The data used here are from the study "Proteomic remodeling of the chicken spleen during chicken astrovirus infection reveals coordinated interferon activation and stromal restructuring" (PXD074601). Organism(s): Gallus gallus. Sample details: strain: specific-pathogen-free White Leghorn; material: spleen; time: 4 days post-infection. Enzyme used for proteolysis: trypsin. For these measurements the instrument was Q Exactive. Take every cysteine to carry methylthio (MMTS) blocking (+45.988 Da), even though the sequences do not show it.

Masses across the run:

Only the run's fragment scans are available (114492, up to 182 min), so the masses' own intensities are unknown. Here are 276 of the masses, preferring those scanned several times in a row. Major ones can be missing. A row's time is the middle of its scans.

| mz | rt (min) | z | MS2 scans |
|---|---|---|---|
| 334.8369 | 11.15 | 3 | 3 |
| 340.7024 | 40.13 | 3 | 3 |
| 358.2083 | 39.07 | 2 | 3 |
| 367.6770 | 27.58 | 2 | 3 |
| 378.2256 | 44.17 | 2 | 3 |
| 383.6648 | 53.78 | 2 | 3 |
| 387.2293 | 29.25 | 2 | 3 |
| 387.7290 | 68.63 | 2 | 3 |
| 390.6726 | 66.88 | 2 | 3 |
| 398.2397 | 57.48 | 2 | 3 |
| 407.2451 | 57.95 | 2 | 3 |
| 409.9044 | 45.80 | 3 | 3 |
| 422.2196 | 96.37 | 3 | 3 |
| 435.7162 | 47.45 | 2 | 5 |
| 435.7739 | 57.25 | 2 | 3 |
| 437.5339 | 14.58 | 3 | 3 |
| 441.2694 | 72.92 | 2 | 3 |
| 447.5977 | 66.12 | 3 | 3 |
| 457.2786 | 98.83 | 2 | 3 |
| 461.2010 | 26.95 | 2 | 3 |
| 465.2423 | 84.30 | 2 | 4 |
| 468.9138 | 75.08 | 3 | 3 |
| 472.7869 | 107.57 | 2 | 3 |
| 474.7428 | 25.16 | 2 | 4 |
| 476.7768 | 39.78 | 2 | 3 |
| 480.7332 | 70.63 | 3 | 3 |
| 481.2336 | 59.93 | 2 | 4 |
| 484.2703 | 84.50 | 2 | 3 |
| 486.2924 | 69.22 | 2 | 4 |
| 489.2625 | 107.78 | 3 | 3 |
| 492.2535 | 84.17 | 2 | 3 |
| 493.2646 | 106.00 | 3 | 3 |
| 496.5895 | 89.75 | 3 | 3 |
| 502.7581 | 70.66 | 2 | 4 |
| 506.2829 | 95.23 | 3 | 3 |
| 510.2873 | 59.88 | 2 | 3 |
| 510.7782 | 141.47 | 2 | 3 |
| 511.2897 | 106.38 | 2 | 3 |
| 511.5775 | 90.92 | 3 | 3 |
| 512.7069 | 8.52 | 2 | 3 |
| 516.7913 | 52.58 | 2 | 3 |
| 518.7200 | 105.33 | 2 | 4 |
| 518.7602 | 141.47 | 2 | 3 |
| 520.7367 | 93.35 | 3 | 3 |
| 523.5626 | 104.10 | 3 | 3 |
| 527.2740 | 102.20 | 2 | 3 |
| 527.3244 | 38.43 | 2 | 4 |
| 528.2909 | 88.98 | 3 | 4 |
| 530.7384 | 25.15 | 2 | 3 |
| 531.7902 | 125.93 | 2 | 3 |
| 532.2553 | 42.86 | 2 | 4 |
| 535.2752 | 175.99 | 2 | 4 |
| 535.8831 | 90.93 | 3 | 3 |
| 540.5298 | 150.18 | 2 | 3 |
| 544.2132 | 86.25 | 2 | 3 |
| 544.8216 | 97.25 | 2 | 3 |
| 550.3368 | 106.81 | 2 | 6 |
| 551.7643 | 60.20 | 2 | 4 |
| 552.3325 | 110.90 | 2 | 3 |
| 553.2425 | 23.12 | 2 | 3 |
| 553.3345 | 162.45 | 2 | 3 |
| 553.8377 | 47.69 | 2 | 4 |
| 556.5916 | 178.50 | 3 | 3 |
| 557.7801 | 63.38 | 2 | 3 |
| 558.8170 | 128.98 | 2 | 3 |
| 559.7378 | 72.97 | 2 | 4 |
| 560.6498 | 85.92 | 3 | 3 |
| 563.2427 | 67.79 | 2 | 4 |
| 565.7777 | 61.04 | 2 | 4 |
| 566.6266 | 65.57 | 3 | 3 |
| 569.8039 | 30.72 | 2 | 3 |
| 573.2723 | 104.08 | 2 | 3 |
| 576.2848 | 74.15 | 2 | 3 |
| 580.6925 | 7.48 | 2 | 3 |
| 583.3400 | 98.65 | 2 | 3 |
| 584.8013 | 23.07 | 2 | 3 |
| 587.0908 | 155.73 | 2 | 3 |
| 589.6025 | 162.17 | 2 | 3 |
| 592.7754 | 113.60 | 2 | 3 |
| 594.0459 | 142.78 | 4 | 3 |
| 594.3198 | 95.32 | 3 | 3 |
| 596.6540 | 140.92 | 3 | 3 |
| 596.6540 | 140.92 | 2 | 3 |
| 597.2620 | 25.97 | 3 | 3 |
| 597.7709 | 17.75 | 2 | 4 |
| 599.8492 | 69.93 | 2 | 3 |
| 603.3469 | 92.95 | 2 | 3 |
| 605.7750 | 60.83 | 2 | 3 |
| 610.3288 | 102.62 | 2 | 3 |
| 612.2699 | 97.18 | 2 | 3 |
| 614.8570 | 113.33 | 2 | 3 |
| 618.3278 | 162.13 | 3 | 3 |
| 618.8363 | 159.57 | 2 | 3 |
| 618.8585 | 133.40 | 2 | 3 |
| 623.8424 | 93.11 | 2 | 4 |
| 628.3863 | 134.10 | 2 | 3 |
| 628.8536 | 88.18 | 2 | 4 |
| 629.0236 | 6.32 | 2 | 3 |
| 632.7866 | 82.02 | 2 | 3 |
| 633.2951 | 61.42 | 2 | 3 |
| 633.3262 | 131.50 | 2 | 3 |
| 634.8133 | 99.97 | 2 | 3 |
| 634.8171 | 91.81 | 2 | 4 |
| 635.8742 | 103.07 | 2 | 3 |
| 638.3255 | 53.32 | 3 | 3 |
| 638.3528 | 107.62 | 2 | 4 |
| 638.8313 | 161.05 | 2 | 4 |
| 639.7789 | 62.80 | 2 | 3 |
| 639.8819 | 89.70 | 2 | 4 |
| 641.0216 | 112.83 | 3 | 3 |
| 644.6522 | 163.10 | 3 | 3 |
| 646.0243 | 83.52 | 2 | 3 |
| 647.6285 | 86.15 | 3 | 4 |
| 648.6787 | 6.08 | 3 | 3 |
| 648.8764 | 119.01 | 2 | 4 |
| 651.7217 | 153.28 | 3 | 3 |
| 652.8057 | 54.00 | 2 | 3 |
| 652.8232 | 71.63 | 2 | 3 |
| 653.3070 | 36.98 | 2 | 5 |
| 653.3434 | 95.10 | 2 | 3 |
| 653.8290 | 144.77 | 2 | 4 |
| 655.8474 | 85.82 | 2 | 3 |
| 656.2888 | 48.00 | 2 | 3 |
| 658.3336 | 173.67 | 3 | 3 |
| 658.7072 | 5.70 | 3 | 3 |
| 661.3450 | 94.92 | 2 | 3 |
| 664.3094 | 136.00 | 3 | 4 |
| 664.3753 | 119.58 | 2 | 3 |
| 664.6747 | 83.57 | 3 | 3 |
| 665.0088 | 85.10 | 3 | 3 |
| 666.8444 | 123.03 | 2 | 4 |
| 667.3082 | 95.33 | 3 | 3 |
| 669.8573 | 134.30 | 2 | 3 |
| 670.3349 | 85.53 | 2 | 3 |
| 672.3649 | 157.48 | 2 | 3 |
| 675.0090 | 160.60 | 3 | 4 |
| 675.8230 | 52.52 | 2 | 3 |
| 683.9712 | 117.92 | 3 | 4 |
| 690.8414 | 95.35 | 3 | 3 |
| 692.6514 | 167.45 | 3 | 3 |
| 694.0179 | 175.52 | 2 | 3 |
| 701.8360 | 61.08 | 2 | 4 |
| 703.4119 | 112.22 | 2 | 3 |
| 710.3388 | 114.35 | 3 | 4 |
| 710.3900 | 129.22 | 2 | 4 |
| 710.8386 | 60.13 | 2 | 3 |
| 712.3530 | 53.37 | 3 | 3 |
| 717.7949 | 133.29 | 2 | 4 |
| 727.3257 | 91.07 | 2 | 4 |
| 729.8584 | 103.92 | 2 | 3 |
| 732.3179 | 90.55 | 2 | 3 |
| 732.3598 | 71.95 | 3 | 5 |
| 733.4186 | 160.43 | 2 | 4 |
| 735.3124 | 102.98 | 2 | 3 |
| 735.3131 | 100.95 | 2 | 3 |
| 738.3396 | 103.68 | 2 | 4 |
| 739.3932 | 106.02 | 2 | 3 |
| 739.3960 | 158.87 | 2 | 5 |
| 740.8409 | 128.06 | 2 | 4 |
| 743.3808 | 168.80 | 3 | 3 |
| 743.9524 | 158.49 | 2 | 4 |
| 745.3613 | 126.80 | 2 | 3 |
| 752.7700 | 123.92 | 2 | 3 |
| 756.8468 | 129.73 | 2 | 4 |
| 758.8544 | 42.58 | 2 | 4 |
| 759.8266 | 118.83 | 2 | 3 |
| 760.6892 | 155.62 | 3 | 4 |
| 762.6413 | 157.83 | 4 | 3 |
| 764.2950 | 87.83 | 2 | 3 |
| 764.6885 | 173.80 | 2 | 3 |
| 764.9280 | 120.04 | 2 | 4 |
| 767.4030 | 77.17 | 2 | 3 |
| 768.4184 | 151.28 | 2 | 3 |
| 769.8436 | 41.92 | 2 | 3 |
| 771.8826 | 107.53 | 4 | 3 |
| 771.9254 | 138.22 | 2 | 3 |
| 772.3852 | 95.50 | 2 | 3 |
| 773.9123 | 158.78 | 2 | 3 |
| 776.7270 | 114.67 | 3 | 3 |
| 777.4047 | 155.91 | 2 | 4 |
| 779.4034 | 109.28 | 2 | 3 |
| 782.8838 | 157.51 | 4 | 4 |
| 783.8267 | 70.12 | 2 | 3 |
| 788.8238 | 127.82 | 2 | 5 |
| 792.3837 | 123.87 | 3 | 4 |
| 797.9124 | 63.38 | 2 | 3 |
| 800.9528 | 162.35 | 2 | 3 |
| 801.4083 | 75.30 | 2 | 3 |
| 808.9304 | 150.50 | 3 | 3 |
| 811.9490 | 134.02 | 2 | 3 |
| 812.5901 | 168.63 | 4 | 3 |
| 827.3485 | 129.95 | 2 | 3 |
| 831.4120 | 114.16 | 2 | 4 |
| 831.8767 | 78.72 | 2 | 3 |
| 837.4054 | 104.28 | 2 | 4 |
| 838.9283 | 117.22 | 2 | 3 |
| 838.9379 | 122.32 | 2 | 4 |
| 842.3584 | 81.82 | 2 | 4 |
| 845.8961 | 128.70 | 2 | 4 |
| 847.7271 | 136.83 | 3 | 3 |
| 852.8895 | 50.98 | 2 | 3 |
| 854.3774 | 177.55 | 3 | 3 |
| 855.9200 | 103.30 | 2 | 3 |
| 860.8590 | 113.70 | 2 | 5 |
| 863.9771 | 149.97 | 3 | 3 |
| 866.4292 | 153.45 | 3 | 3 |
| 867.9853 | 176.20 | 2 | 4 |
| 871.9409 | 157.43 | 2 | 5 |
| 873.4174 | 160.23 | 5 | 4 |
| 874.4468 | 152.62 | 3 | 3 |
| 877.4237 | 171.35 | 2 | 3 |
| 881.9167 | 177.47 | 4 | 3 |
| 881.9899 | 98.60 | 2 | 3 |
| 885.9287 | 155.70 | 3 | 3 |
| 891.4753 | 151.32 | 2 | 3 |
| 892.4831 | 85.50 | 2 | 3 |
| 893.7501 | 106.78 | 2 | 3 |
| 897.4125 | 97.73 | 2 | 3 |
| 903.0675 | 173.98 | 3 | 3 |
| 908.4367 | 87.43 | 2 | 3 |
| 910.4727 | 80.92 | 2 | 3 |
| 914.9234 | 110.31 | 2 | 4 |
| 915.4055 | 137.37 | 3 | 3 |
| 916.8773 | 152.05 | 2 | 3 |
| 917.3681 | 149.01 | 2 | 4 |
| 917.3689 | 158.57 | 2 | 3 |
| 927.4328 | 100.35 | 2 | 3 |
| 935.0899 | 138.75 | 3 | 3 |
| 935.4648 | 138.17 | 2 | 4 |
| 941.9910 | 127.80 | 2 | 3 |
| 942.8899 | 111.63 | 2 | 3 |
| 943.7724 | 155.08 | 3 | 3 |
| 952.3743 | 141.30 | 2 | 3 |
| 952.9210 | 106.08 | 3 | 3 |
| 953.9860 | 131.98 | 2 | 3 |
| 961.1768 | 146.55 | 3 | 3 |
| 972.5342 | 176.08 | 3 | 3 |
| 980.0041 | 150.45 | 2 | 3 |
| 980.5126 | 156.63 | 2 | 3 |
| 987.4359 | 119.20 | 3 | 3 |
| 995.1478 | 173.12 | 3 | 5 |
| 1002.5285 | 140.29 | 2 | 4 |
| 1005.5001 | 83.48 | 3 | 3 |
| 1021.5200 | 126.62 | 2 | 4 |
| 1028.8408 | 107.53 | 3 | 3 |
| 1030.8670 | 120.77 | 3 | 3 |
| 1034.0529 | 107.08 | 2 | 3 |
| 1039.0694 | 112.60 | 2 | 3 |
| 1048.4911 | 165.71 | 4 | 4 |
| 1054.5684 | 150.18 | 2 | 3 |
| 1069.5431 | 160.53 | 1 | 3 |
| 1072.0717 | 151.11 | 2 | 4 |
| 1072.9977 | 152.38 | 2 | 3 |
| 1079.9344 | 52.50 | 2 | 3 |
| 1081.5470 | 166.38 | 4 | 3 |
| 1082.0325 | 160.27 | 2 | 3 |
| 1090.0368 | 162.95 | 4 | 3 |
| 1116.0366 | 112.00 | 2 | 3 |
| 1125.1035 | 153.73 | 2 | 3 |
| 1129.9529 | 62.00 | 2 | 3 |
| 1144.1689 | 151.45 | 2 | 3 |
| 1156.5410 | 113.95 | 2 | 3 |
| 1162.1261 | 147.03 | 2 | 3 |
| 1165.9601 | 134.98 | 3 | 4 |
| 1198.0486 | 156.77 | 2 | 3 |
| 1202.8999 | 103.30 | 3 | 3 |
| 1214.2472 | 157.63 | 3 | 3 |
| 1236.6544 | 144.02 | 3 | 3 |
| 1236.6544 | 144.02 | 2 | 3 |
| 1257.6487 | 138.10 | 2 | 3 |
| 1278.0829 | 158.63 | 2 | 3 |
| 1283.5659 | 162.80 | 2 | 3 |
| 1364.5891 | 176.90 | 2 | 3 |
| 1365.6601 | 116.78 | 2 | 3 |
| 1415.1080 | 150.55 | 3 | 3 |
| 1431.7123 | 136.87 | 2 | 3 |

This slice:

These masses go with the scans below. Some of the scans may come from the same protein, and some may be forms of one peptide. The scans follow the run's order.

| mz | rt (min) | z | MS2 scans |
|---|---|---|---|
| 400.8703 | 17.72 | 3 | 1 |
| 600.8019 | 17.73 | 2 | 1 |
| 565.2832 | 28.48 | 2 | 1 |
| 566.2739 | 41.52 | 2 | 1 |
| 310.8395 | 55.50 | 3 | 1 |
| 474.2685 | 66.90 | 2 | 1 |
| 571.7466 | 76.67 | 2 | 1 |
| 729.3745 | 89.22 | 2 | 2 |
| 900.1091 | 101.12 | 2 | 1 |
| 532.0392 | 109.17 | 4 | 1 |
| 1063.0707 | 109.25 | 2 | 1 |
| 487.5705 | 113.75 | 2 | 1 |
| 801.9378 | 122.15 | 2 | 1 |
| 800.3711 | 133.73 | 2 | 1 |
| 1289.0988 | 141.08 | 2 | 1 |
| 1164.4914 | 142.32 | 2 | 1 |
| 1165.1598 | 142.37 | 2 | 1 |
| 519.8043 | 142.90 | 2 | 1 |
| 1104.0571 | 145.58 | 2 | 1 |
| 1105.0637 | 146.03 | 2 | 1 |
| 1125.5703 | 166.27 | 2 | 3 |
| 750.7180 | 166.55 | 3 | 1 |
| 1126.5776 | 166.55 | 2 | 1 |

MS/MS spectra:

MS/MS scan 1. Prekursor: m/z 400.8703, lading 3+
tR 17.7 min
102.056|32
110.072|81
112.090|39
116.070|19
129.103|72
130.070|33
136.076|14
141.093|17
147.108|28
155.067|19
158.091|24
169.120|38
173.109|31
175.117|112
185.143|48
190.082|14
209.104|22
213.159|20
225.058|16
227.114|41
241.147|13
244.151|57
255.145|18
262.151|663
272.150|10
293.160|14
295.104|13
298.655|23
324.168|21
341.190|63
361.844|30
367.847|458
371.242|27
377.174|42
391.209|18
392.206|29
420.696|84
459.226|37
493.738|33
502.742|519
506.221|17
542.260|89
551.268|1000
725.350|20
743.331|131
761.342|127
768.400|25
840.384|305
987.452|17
Ranked matches: {"VPSRPASEDSR": 0.99}
Matched peaks:
E immonium	102.056
y1-NH3	158.091
y1	175.117
y2	262.151
y10(3+)	367.847
y3	377.174
y8(2+)	459.226
y9-H2O(2+)	493.738
y9(2+)	502.742
y4	506.221
y10-H2O(2+)	542.260
y10(2+)	551.268
y7-H2O	743.331
y7	761.342
y9-NH3	987.452

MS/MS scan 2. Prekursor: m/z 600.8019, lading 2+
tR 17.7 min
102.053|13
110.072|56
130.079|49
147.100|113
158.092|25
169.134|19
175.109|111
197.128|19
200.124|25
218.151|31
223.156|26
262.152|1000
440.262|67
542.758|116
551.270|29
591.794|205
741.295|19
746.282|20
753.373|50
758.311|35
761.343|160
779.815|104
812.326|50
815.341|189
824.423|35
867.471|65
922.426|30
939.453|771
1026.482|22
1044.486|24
The same neutral mass as scan 1, in a different charge state and at about the same time. The peaks in common include scan 1's y2, y7 and y10(2+).
Ranked matches: {"VPSRPASEDSR": 0.99}
Matched peaks:
y1-NH3	158.092
a2	169.134
b2	197.128
y2	262.152
b4	440.262
y10-NH3(2+)	542.758
y10(2+)	551.270
parent-H2O(2+)	591.794
y7	761.343
b8	824.423
b9-NH3	922.426
b9	939.453
b10	1026.482

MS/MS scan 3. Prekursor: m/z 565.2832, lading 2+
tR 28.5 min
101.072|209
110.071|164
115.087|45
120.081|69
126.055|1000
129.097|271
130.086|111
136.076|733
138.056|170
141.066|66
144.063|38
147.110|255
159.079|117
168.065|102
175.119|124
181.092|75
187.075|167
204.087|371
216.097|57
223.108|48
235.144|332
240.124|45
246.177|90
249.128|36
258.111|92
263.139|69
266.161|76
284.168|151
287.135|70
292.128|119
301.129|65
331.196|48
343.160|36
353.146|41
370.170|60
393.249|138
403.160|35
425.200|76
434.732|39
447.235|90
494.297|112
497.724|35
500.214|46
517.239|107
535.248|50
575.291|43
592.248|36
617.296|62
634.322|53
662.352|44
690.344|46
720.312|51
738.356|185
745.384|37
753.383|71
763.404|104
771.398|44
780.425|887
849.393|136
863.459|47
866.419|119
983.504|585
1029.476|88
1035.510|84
Ranked matches: {"VYQYQYHK isolated at M+1": 0.90}
Matched peaks:
Q immonium	101.072
H immonium	110.071
y1-NH3	130.086
Y immonium	136.076
y1	147.110
a2	235.144
b2	263.139
y2-H2O	266.161
y2	284.168
y6-NH3(2+)	425.200
y3	447.235
y4	575.291
internal YQYH	592.248
y5	738.356
y6-NH3	849.393
y6	866.419
y7	1029.476

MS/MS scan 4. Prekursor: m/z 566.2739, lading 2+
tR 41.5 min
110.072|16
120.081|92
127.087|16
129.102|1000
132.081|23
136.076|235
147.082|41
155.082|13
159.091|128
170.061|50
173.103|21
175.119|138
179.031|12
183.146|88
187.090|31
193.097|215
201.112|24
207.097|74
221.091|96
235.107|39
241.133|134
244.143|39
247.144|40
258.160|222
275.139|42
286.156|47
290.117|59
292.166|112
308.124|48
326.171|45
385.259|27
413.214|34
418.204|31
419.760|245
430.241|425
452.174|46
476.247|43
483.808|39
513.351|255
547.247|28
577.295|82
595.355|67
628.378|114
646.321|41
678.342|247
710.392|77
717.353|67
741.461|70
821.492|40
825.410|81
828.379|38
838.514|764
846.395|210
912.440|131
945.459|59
Ranked matches: {"WVEATDPSAR": 0.99}
Matched peaks:
W immonium	159.091
y1	175.119
a2	258.160
b2	286.156
y4-NH3	413.214
y4	430.241
y6	646.321
y7	717.353
y8-H2O	828.379
y8	846.395
y9	945.459

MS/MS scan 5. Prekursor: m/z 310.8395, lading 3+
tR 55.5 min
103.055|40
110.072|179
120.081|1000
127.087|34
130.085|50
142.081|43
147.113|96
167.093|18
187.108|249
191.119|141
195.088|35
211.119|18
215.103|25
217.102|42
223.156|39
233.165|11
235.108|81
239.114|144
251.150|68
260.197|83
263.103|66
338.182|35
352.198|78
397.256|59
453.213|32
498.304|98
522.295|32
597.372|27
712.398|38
Ranked matches: {"AFDVTHLK": 0.99}
Matched peaks:
H immonium	110.072
F immonium	120.081
y1-NH3	130.085
y1	147.113
internal DV-CO	187.108
a2	191.119
internal TH-CO	211.119
internal DV	215.103
internal HL-CO	223.156
internal FD-CO	235.108
internal TH	239.114
internal HL	251.150
y2	260.197
internal FD	263.103
internal VTH	338.182
internal THL	352.198
y3	397.256
y4	498.304
y5	597.372
y6	712.398

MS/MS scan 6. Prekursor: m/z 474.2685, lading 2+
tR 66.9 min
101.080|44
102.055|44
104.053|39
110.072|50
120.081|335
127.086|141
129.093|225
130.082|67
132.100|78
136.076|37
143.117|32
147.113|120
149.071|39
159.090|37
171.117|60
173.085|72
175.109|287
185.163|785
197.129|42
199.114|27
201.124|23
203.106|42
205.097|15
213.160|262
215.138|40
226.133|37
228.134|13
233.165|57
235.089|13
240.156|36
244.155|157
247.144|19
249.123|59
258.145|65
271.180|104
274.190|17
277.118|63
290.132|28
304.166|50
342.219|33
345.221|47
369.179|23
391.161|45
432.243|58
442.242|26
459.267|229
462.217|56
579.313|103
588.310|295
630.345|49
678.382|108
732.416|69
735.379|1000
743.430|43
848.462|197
Ranked matches: {"VLFENAVR": 0.99}
Matched peaks:
E immonium	102.055
F immonium	120.081
a2	185.163
b2	213.160
internal FE-CO	249.123
y2	274.190
internal FE	277.118
b3-H2O	342.219
y3	345.221
internal FEN	391.161
y4-NH3	442.242
y4	459.267
y5	588.310
y6	735.379
y7	848.462

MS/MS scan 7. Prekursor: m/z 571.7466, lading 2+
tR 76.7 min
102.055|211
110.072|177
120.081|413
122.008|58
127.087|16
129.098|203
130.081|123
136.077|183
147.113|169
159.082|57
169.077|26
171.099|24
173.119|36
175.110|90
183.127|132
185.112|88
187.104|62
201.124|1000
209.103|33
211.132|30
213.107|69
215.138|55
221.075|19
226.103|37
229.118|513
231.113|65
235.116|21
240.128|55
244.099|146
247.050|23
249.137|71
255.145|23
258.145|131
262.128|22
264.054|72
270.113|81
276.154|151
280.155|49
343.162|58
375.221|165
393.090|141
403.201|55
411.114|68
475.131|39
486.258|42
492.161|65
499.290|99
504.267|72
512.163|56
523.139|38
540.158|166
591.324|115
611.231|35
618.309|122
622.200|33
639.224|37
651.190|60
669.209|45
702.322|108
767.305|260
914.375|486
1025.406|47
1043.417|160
Ranked matches: {"VEFCNEVEK": 0.99}
Matched peaks:
E immonium	102.055
F immonium	120.081
y1	147.113
a2	201.124
b2	229.118
y2-H2O	258.145
y2	276.154
internal NEV	343.162
y3	375.221
internal CNE	393.090
internal FCN	411.114
y4-H2O	486.258
internal CNEV	492.161
y4	504.267
internal EFCN	540.158
a5	611.231
y5	618.309
b5-NH3	622.200
b5	639.224
y6	767.305
y7	914.375
y8-H2O	1025.406
y8	1043.417

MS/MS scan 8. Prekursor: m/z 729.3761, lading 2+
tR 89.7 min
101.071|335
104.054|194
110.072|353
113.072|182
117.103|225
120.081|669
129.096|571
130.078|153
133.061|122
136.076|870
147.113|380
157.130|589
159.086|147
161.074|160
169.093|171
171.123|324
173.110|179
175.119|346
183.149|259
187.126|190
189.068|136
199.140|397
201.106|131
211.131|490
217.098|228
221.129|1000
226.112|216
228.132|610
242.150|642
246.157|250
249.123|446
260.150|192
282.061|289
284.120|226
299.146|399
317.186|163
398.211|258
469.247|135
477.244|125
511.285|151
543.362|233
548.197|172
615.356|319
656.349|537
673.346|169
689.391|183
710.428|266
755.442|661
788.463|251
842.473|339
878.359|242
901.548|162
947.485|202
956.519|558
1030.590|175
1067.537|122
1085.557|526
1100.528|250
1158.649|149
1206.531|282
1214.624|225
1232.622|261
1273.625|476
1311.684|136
Ranked matches: {"AIGMENSPDLLAAR": 0.99}
Matched peaks:
M immonium	104.054
y1	175.119
b3	242.150
y2	246.157
y5	543.362
y7	755.442
y8	842.473
y9	956.519
y10	1085.557
y12	1273.625

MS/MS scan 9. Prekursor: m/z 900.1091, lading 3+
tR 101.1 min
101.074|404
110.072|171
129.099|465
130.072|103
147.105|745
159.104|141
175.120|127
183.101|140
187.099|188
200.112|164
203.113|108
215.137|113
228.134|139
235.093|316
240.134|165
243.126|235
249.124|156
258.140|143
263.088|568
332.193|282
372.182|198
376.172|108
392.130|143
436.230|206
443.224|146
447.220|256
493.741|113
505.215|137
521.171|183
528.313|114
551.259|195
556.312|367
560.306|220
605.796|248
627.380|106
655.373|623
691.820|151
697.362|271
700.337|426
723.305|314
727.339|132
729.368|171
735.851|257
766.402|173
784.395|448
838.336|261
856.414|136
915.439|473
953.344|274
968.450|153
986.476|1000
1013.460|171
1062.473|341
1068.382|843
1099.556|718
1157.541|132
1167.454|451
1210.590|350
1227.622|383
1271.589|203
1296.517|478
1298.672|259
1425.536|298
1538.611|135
Ranked matches: {"(pyro)-QIFEKHYPGRSSWLPHYWMPR": 0.50}
Matched peaks:
H immonium	110.072
y1	175.120
y7(2+)	493.741
b6	766.402
y7	986.476
y8	1099.556
Probable co-eluting peptide: ICLEEVDDDGDDFGGR [z=2] - b2 263.088, b3 376.172, b4 505.215, y5 551.259, y8 838.336

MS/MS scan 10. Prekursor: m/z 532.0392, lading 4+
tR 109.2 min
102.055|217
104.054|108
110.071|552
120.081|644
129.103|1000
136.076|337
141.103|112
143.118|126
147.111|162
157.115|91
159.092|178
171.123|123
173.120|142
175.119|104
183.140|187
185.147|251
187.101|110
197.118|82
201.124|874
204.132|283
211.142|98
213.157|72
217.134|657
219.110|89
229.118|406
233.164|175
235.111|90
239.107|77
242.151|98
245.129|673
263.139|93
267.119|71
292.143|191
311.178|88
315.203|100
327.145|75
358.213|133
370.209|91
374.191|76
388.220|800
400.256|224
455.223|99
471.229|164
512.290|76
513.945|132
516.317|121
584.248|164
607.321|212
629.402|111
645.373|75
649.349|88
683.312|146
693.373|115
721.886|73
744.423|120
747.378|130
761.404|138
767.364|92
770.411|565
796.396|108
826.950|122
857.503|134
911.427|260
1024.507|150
Ranked matches: {"VEPFLPGHYEVLDLKPSGK": 0.99}
Matched peaks:
E immonium	102.055
H immonium	110.071
F immonium	120.081
y1-H2O	129.103
Y immonium	136.076
y1	147.111
a2	201.124
y2	204.132
internal LP	211.142
internal PF-CO	217.134
b2	229.118
internal PF	245.129
y6(2+)	315.203
internal PFL	358.213
y4-H2O	370.209
y4	388.220
b4-H2O	455.223
internal PFLPG	512.290
y14(3+)	513.945
y5	516.317
internal PGHYE	584.248
y6	629.402
internal PFLPGH	649.349
internal PGHYEV	683.312
y12(2+)	693.373
y13(2+)	721.886
y7	744.423
y14-H2O(2+)	761.404
y14(2+)	770.411
b14-H2O(2+)	796.396
y15(2+)	826.950
y8	857.503

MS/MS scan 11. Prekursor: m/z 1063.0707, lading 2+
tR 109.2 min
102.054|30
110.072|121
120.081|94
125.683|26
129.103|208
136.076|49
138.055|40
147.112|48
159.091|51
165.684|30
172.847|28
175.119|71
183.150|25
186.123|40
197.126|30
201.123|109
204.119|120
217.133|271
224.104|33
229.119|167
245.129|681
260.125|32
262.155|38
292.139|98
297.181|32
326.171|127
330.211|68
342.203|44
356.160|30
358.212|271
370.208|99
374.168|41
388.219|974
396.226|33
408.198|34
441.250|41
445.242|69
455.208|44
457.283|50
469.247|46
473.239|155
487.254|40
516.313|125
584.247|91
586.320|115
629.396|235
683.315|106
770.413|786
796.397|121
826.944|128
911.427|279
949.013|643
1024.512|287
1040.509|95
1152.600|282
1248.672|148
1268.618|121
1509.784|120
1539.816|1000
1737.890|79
The same neutral mass as scan 10, at another charge and at about the same time. Shared peaks include scan 10's b2, y1, y4, y5, y6, y14(2+) and y15(2+).
Ranked matches: {"VEPFLPGHYEVLDLKPSGK": 0.99}
Matched peaks:
E immonium	102.054
H immonium	110.072
F immonium	120.081
y1-H2O	129.103
Y immonium	136.076
y1	147.112
y2-H2O	186.123
a2	201.123
internal PF-CO	217.133
b2	229.119
internal PF	245.129
internal PGH	292.139
b3	326.171
internal EVL	342.203
internal EPF-H2O	356.160
internal PFL	358.212
y4-H2O	370.208
internal EPF	374.168
y4	388.219
a4	445.242
b4	473.239
internal EPFL	487.254
y5	516.313
internal PGHYE	584.247
b5	586.320
y6	629.396
internal PGHYEV	683.315
y14(2+)	770.413
b14-H2O(2+)	796.397
y15(2+)	826.944
y17(2+)	949.013
b9	1040.509
y11	1248.672
b11	1268.618
y14	1539.816
b15	1737.890

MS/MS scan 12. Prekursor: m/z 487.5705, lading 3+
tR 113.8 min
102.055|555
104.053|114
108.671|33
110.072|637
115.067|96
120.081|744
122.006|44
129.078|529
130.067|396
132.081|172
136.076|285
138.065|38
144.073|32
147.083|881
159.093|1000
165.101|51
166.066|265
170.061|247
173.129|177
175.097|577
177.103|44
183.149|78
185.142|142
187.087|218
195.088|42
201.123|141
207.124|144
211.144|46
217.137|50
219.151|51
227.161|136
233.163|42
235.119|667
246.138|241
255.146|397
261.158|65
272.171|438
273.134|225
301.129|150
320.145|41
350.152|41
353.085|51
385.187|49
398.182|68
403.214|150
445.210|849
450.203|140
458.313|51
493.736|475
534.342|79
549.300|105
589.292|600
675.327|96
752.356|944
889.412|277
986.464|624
Ranked matches: {"SSWLPHYWMPR isolated at M+1": 0.99}
Matched peaks:
M immonium	104.053
H immonium	110.072
Y immonium	136.076
W immonium	159.093
internal LP-CO	183.149
internal PH-CO	207.124
internal LP	211.144
internal PH	235.119
y2-NH3	255.146
y2	272.171
internal HY-CO	273.134
internal HY	301.129
internal YW	350.152
internal PHY	398.182
y3	403.214
y6(2+)	445.210
y7(2+)	493.736
y4	589.292
y5	752.356
y6	889.412
y7	986.464

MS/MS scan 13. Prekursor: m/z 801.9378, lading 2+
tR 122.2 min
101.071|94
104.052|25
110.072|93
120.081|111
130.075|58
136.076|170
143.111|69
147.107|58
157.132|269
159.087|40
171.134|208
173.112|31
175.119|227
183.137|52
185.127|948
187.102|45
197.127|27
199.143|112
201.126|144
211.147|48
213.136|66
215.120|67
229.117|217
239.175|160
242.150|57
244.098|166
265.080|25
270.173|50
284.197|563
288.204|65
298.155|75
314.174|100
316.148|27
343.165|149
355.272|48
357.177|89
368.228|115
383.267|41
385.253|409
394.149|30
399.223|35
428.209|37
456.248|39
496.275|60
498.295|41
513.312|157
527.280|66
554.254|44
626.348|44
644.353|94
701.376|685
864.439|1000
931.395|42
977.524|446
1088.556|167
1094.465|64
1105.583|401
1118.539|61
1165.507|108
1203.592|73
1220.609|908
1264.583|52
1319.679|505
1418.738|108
Ranked matches: {"LAVVDQLYGMQPIR": 0.99}
Matched peaks:
Q immonium	101.071
M immonium	104.052
Y immonium	136.076
a2	157.132
y1	175.119
b2	185.127
internal VV	199.143
internal QL	242.150
b3	284.197
y2	288.204
a4	355.272
internal DQL	357.177
y3-NH3	368.228
b4	383.267
y3	385.253
internal VDQL	456.248
b5	498.295
y4	513.312
b6	626.348
y5	644.353
y6	701.376
y7	864.439
y8	977.524
y9-NH3	1088.556
y9	1105.583
y10-NH3	1203.592
y10	1220.609
y11	1319.679
y12	1418.738

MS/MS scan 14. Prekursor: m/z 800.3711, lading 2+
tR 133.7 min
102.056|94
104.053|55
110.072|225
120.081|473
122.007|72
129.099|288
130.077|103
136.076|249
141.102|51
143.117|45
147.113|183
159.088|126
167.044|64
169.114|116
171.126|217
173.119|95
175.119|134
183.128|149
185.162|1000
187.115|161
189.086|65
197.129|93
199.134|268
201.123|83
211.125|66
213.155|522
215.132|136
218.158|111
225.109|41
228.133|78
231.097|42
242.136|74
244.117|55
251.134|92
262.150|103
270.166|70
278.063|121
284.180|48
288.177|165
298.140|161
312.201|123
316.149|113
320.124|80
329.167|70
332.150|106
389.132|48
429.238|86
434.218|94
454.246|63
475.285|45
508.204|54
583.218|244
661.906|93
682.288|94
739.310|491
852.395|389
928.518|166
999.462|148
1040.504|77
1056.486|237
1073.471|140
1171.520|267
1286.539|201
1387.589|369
Ranked matches: {"VLTDDGFLGVCSEAK": 0.99}
Matched peaks:
E immonium	102.056
F immonium	120.081
y1	147.113
a2	185.162
y2-NH3	201.123
internal DGF	320.124
internal TDDG	389.132
b4	429.238
y5	583.218
y6	682.288
y7	739.310
y8	852.395
y9	999.462
y10	1056.486
y11	1171.520
y12	1286.539
y13	1387.589

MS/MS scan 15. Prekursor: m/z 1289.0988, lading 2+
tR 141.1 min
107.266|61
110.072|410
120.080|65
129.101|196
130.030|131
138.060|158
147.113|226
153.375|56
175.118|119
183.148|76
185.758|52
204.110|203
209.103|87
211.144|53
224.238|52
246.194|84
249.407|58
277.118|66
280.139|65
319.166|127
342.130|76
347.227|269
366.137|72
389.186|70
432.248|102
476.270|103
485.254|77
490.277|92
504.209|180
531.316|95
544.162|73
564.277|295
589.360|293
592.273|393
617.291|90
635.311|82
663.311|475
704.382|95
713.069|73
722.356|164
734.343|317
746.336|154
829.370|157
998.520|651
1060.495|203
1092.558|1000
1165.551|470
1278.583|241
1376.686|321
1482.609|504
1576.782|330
Ranked matches: {"DEPLHAACDTVGNLPSGFDLETVK isolated at M+3": 0.99}
Matched peaks:
H immonium	110.072
F immonium	120.080
y1-H2O	129.101
y1	147.113
internal PL-CO	183.148
internal HA	209.103
internal PL	211.144
internal HAA	280.139
b3	342.130
y3	347.227
y4	476.270
internal PLHAA	490.277
internal PSGFD	504.209
a5	564.277
y5	589.360
b5	592.273
internal PSGFDL	617.291
a6	635.311
b6	663.311
y6	704.382
b7	734.343
y20(2+)	1060.495
y10	1092.558
y22(2+)	1165.551
parent-H2O(2+)	1278.583
y13	1376.686
b14	1482.609

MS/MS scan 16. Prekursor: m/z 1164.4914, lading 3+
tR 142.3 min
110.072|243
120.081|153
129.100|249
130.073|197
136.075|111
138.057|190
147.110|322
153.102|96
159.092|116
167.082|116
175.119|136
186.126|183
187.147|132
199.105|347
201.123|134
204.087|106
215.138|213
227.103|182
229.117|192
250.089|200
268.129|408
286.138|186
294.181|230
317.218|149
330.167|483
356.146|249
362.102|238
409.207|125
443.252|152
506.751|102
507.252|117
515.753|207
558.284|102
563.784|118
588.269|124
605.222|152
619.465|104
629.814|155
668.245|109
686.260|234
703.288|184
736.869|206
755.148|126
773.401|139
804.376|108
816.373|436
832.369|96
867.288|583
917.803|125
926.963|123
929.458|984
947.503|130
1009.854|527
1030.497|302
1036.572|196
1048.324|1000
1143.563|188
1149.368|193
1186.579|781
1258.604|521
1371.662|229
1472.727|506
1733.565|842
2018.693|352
Ranked matches: {"KDQESDLITIDLTPSTPEENDTPECCDDFK isolated at M+1": 0.90}
Matched peaks:
F immonium	120.081
y1-H2O	129.100
y1	147.110
internal TP	199.105
internal DL-CO	201.123
internal IT	215.138
b2-NH3	227.103
internal DL	229.117
internal TPS-H2O	268.129
internal TPS	286.138
y2	294.181
internal TID	330.167
internal PEE	356.146
y3	409.207
b9-H2O(2+)	506.751
b9-NH3(2+)	507.252
b9(2+)	515.753
b10-NH3(2+)	563.784
b5	588.269
b11(2+)	629.814
b6-NH3	686.260
b6	703.288
b13(2+)	736.869
internal PECCDD	755.148
b7	816.373
y14(2+)	867.288
y15(2+)	917.803
b8	929.458
y17(2+)	1009.854
b9	1030.497
y8	1048.324
b10	1143.563
y9	1149.368
b11	1258.604
b13	1472.727
y14	1733.565
y17	2018.693

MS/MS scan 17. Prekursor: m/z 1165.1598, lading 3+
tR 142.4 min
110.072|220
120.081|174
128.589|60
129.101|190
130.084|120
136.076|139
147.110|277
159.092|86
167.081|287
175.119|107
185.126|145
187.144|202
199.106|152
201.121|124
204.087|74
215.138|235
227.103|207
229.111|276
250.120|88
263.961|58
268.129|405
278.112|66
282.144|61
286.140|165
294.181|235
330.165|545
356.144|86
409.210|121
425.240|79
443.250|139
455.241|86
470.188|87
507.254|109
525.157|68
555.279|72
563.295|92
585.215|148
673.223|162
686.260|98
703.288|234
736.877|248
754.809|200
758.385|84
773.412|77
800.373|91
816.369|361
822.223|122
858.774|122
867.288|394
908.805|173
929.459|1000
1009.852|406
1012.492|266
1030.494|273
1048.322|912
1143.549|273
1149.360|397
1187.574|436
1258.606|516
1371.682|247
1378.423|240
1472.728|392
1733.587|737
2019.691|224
Ranked matches: {"KDQESDLITIDLTPSTPEENDTPECCDDFK isolated at M+3": 0.99}
Matched peaks:
F immonium	120.081
y1-H2O	129.101
y1-NH3	130.084
y1	147.110
internal IT-CO	187.144
internal TP	199.106
internal IT	215.138
b2-NH3	227.103
internal TPS-H2O	268.129
internal TPS	286.140
y2	294.181
internal TID	330.165
internal PEE	356.144
y3	409.210
internal PEEN	470.188
b10-H2O(2+)	563.295
internal PEEND	585.215
y5	673.223
b6-NH3	686.260
b6	703.288
b13(2+)	736.877
b7	816.369
y6	822.223
y14-NH3(2+)	858.774
y14(2+)	867.288
y15-H2O(2+)	908.805
b8	929.459
y17(2+)	1009.852
b9-H2O	1012.492
b9	1030.494
y8	1048.322
y9	1149.360
b11	1258.606
b12	1371.682
y11	1378.423
b13	1472.728
y14	1733.587

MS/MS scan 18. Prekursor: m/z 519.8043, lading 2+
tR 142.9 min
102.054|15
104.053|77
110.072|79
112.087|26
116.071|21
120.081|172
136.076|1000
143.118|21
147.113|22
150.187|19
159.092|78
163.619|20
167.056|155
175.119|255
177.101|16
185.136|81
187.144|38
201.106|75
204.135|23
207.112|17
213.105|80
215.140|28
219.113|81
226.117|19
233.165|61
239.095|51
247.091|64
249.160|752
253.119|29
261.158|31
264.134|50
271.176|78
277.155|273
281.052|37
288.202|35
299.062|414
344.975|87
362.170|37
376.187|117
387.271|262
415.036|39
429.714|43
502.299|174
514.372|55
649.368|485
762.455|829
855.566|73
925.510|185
Ranked matches: {"LYLFDVLR": 0.99}
Matched peaks:
R-NH3 immonium	112.087
F immonium	120.081
Y immonium	136.076
y1	175.119
internal LF-CO	233.165
a2	249.160
internal LF	261.158
y2-NH3	271.176
b2	277.155
y2	288.202
internal FDV	362.170
internal LFD	376.187
y3	387.271
y4	502.299
y5	649.368
y6	762.455
y7	925.510

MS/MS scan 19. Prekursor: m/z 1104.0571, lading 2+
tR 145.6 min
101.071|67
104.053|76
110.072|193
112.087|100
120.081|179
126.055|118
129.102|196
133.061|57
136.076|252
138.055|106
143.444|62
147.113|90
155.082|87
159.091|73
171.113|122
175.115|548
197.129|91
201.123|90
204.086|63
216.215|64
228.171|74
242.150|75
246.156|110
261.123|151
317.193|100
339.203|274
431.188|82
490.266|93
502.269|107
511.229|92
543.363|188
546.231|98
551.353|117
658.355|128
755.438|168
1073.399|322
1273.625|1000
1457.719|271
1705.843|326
Compared with scan 8, this peptide measures about 749.36 Da heavier. Shared peaks include that scan's y2, y5, y7 and y12.
Ranked matches: {"YPLQTFAIGMENSPDLLAAR": 0.90}
Matched peaks:
Q immonium	101.071
M immonium	104.053
R-NH3 immonium	112.087
F immonium	120.081
Y immonium	136.076
internal IG	171.113
internal LQ	242.150
y2	246.156
b2	261.123
y3	317.193
internal PLQ	339.203
internal LQTF	490.266
b4	502.269
y5	543.363
internal PLQTFA	658.355
y7	755.438
y12	1273.625
y14	1457.719
y16	1705.843

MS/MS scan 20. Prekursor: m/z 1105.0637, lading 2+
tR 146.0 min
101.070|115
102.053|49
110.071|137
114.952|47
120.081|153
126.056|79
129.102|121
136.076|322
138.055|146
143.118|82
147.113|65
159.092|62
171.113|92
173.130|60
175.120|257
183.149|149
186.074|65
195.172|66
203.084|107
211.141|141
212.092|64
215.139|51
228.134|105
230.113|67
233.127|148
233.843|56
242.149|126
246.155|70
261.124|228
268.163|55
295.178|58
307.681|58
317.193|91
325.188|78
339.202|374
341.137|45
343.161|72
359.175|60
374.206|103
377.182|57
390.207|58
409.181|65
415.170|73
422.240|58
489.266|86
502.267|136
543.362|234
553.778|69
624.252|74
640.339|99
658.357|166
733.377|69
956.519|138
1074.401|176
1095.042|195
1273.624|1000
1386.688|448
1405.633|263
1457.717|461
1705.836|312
Ranked matches: {"YPLQTFAIGMENSPDLLAAR isolated at M+2": 0.99}
Matched peaks:
Q immonium	101.070
F immonium	120.081
Y immonium	136.076
internal IG-CO	143.118
internal IG	171.113
y1	175.120
internal QT	230.113
a2	233.127
internal LQ	242.149
y2	246.155
b2	261.124
y3	317.193
internal PLQ	339.202
b3	374.206
internal QTF	377.182
b4	502.267
y5	543.362
internal PLQTFA	658.357
y9	956.519
parent-H2O(2+)	1095.042
y12	1273.624
y13	1386.688
y14	1457.717
y16	1705.836

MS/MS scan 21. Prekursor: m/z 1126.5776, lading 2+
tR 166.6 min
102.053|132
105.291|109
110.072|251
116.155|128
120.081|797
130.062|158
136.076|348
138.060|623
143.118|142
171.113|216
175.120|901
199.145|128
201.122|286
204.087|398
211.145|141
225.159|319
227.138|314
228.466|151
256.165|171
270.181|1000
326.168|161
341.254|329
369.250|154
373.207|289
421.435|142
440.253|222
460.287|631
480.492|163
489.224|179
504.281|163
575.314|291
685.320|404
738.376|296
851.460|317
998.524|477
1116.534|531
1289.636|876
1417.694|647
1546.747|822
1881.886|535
Ranked matches: {"LGVVSTFEQYQFLYDTIAR isolated at M+2": 0.99}
Matched peaks:
E immonium	102.053
F immonium	120.081
Y immonium	136.076
a2	143.118
b2	171.113
y1	175.120
internal VV	199.145
internal GVV	256.165
b3	270.181
a4	341.254
b4	369.250
y4	460.287
y5	575.314
y6	738.376
y7	851.460
y8	998.524
y10	1289.636
y11	1417.694
y12	1546.747
y15	1881.886

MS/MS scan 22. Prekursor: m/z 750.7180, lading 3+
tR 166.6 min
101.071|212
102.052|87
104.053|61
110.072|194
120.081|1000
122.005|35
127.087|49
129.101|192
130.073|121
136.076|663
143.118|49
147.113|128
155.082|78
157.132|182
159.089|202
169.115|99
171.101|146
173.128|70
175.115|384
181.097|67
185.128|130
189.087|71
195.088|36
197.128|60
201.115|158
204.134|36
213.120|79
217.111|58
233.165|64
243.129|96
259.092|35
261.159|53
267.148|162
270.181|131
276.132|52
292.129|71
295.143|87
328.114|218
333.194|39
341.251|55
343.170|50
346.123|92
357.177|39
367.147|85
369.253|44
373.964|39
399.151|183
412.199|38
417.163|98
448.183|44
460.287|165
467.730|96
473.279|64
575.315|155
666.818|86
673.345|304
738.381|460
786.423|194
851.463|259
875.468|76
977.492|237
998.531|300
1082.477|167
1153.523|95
Ranked matches: {"LGVVSTFEQYQFLYDTIAR": 0.90}
Matched peaks:
Q immonium	101.071
F immonium	120.081
Y immonium	136.076
a2	143.118
b3	270.181
b4	369.253
y4	460.287
y5	575.315
y6	738.381
y7	851.463
y8	998.531

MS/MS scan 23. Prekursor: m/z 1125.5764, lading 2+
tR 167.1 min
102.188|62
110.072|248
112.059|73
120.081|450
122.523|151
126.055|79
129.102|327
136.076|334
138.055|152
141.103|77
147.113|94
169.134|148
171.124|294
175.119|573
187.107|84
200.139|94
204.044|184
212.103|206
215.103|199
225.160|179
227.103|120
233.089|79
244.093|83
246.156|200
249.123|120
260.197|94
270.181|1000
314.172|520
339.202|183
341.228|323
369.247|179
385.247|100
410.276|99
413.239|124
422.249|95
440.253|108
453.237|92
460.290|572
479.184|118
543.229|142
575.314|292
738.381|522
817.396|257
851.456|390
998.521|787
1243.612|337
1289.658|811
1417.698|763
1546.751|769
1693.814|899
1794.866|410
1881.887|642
Same neutral mass as scan 22, at another charge. Shared peaks include that scan's b3, b4, y4, y5, y6, y7 and y8.
Ranked matches: {"LGVVSTFEQYQFLYDTIAR": 0.99}
Matched peaks:
F immonium	120.081
Y immonium	136.076
y1	175.119
internal VS	187.107
y2	246.156
internal TF	249.123
b3	270.181
y3-H2O	341.228
b4	369.247
y4	460.290
y5	575.314
y6	738.381
y7	851.456
y8	998.521
y10	1289.658
y11	1417.698
y12	1546.751
y13	1693.814
y14	1794.866
y15	1881.887

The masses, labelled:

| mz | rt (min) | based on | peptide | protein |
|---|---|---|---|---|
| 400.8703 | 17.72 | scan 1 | VPSRPASEDSR | PTPRC |
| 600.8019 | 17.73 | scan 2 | VPSRPASEDSR | PTPRC |
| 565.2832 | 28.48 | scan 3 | VYQYQYHK isolated at M+1 | PTPRC |
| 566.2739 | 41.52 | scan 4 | WVEATDPSAR | ASNS |
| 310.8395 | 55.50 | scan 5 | AFDVTHLK | PTPRC |
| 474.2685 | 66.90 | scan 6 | VLFENAVR | ASNS |
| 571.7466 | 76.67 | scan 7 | VEFCNEVEK | PTPRC |
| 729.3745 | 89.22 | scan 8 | AIGMENSPDLLAAR | ASNS |
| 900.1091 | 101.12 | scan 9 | (pyro)-QIFEKHYPGRSSWLPHYWMPR (only a guess) | ASNS, if the peptide is right |
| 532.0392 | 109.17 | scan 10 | VEPFLPGHYEVLDLKPSGK | ASNS |
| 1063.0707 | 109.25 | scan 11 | VEPFLPGHYEVLDLKPSGK | ASNS |
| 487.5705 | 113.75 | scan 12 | SSWLPHYWMPR isolated at M+1 | ASNS |
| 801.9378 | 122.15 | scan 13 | LAVVDQLYGMQPIR | ASNS |
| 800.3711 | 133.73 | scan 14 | VLTDDGFLGVCSEAK | ASNS |
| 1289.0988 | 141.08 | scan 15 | DEPLHAACDTVGNLPSGFDLETVK isolated at M+3 | ASNS |
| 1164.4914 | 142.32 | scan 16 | KDQESDLITIDLTPSTPEENDTPECCDDFK isolated at M+1 | PTPRC |
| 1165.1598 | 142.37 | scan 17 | KDQESDLITIDLTPSTPEENDTPECCDDFK isolated at M+3 | PTPRC |
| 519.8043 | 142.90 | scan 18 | LYLFDVLR | ASNS |
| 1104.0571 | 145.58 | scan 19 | YPLQTFAIGMENSPDLLAAR | ASNS |
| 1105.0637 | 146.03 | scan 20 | YPLQTFAIGMENSPDLLAAR isolated at M+2 | ASNS |
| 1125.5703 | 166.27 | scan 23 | LGVVSTFEQYQFLYDTIAR | PTPRC |
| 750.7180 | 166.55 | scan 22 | LGVVSTFEQYQFLYDTIAR | PTPRC |
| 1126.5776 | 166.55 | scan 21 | LGVVSTFEQYQFLYDTIAR isolated at M+2 | PTPRC |

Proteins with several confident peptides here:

- Scans 1, 2, 3, 5, 7, 16, 17, 21, 22 and 23: 6 peptides of Receptor-type tyrosine-protein phosphatase C (PTPRC, A0A8V0YFC8). These scans cover residues 1036-1043, 1050-1057, 1081-1091, 1142-1160 and 1178-1216 of its 1237 residues.
- Scans 4, 6, 8, 10, 11, 12, 13, 14, 15, 18, 19 and 20: 10 peptides of Asparagine synthetase [glutamine-hydrolyzing] (ASNS, Q5ZJU3). These scans cover residues 50-63, 148-162, 177-195, 209-232, 237-244, 281-300, 397-404 and 530-550 of its 561 residues. Scan 9 may belong here too.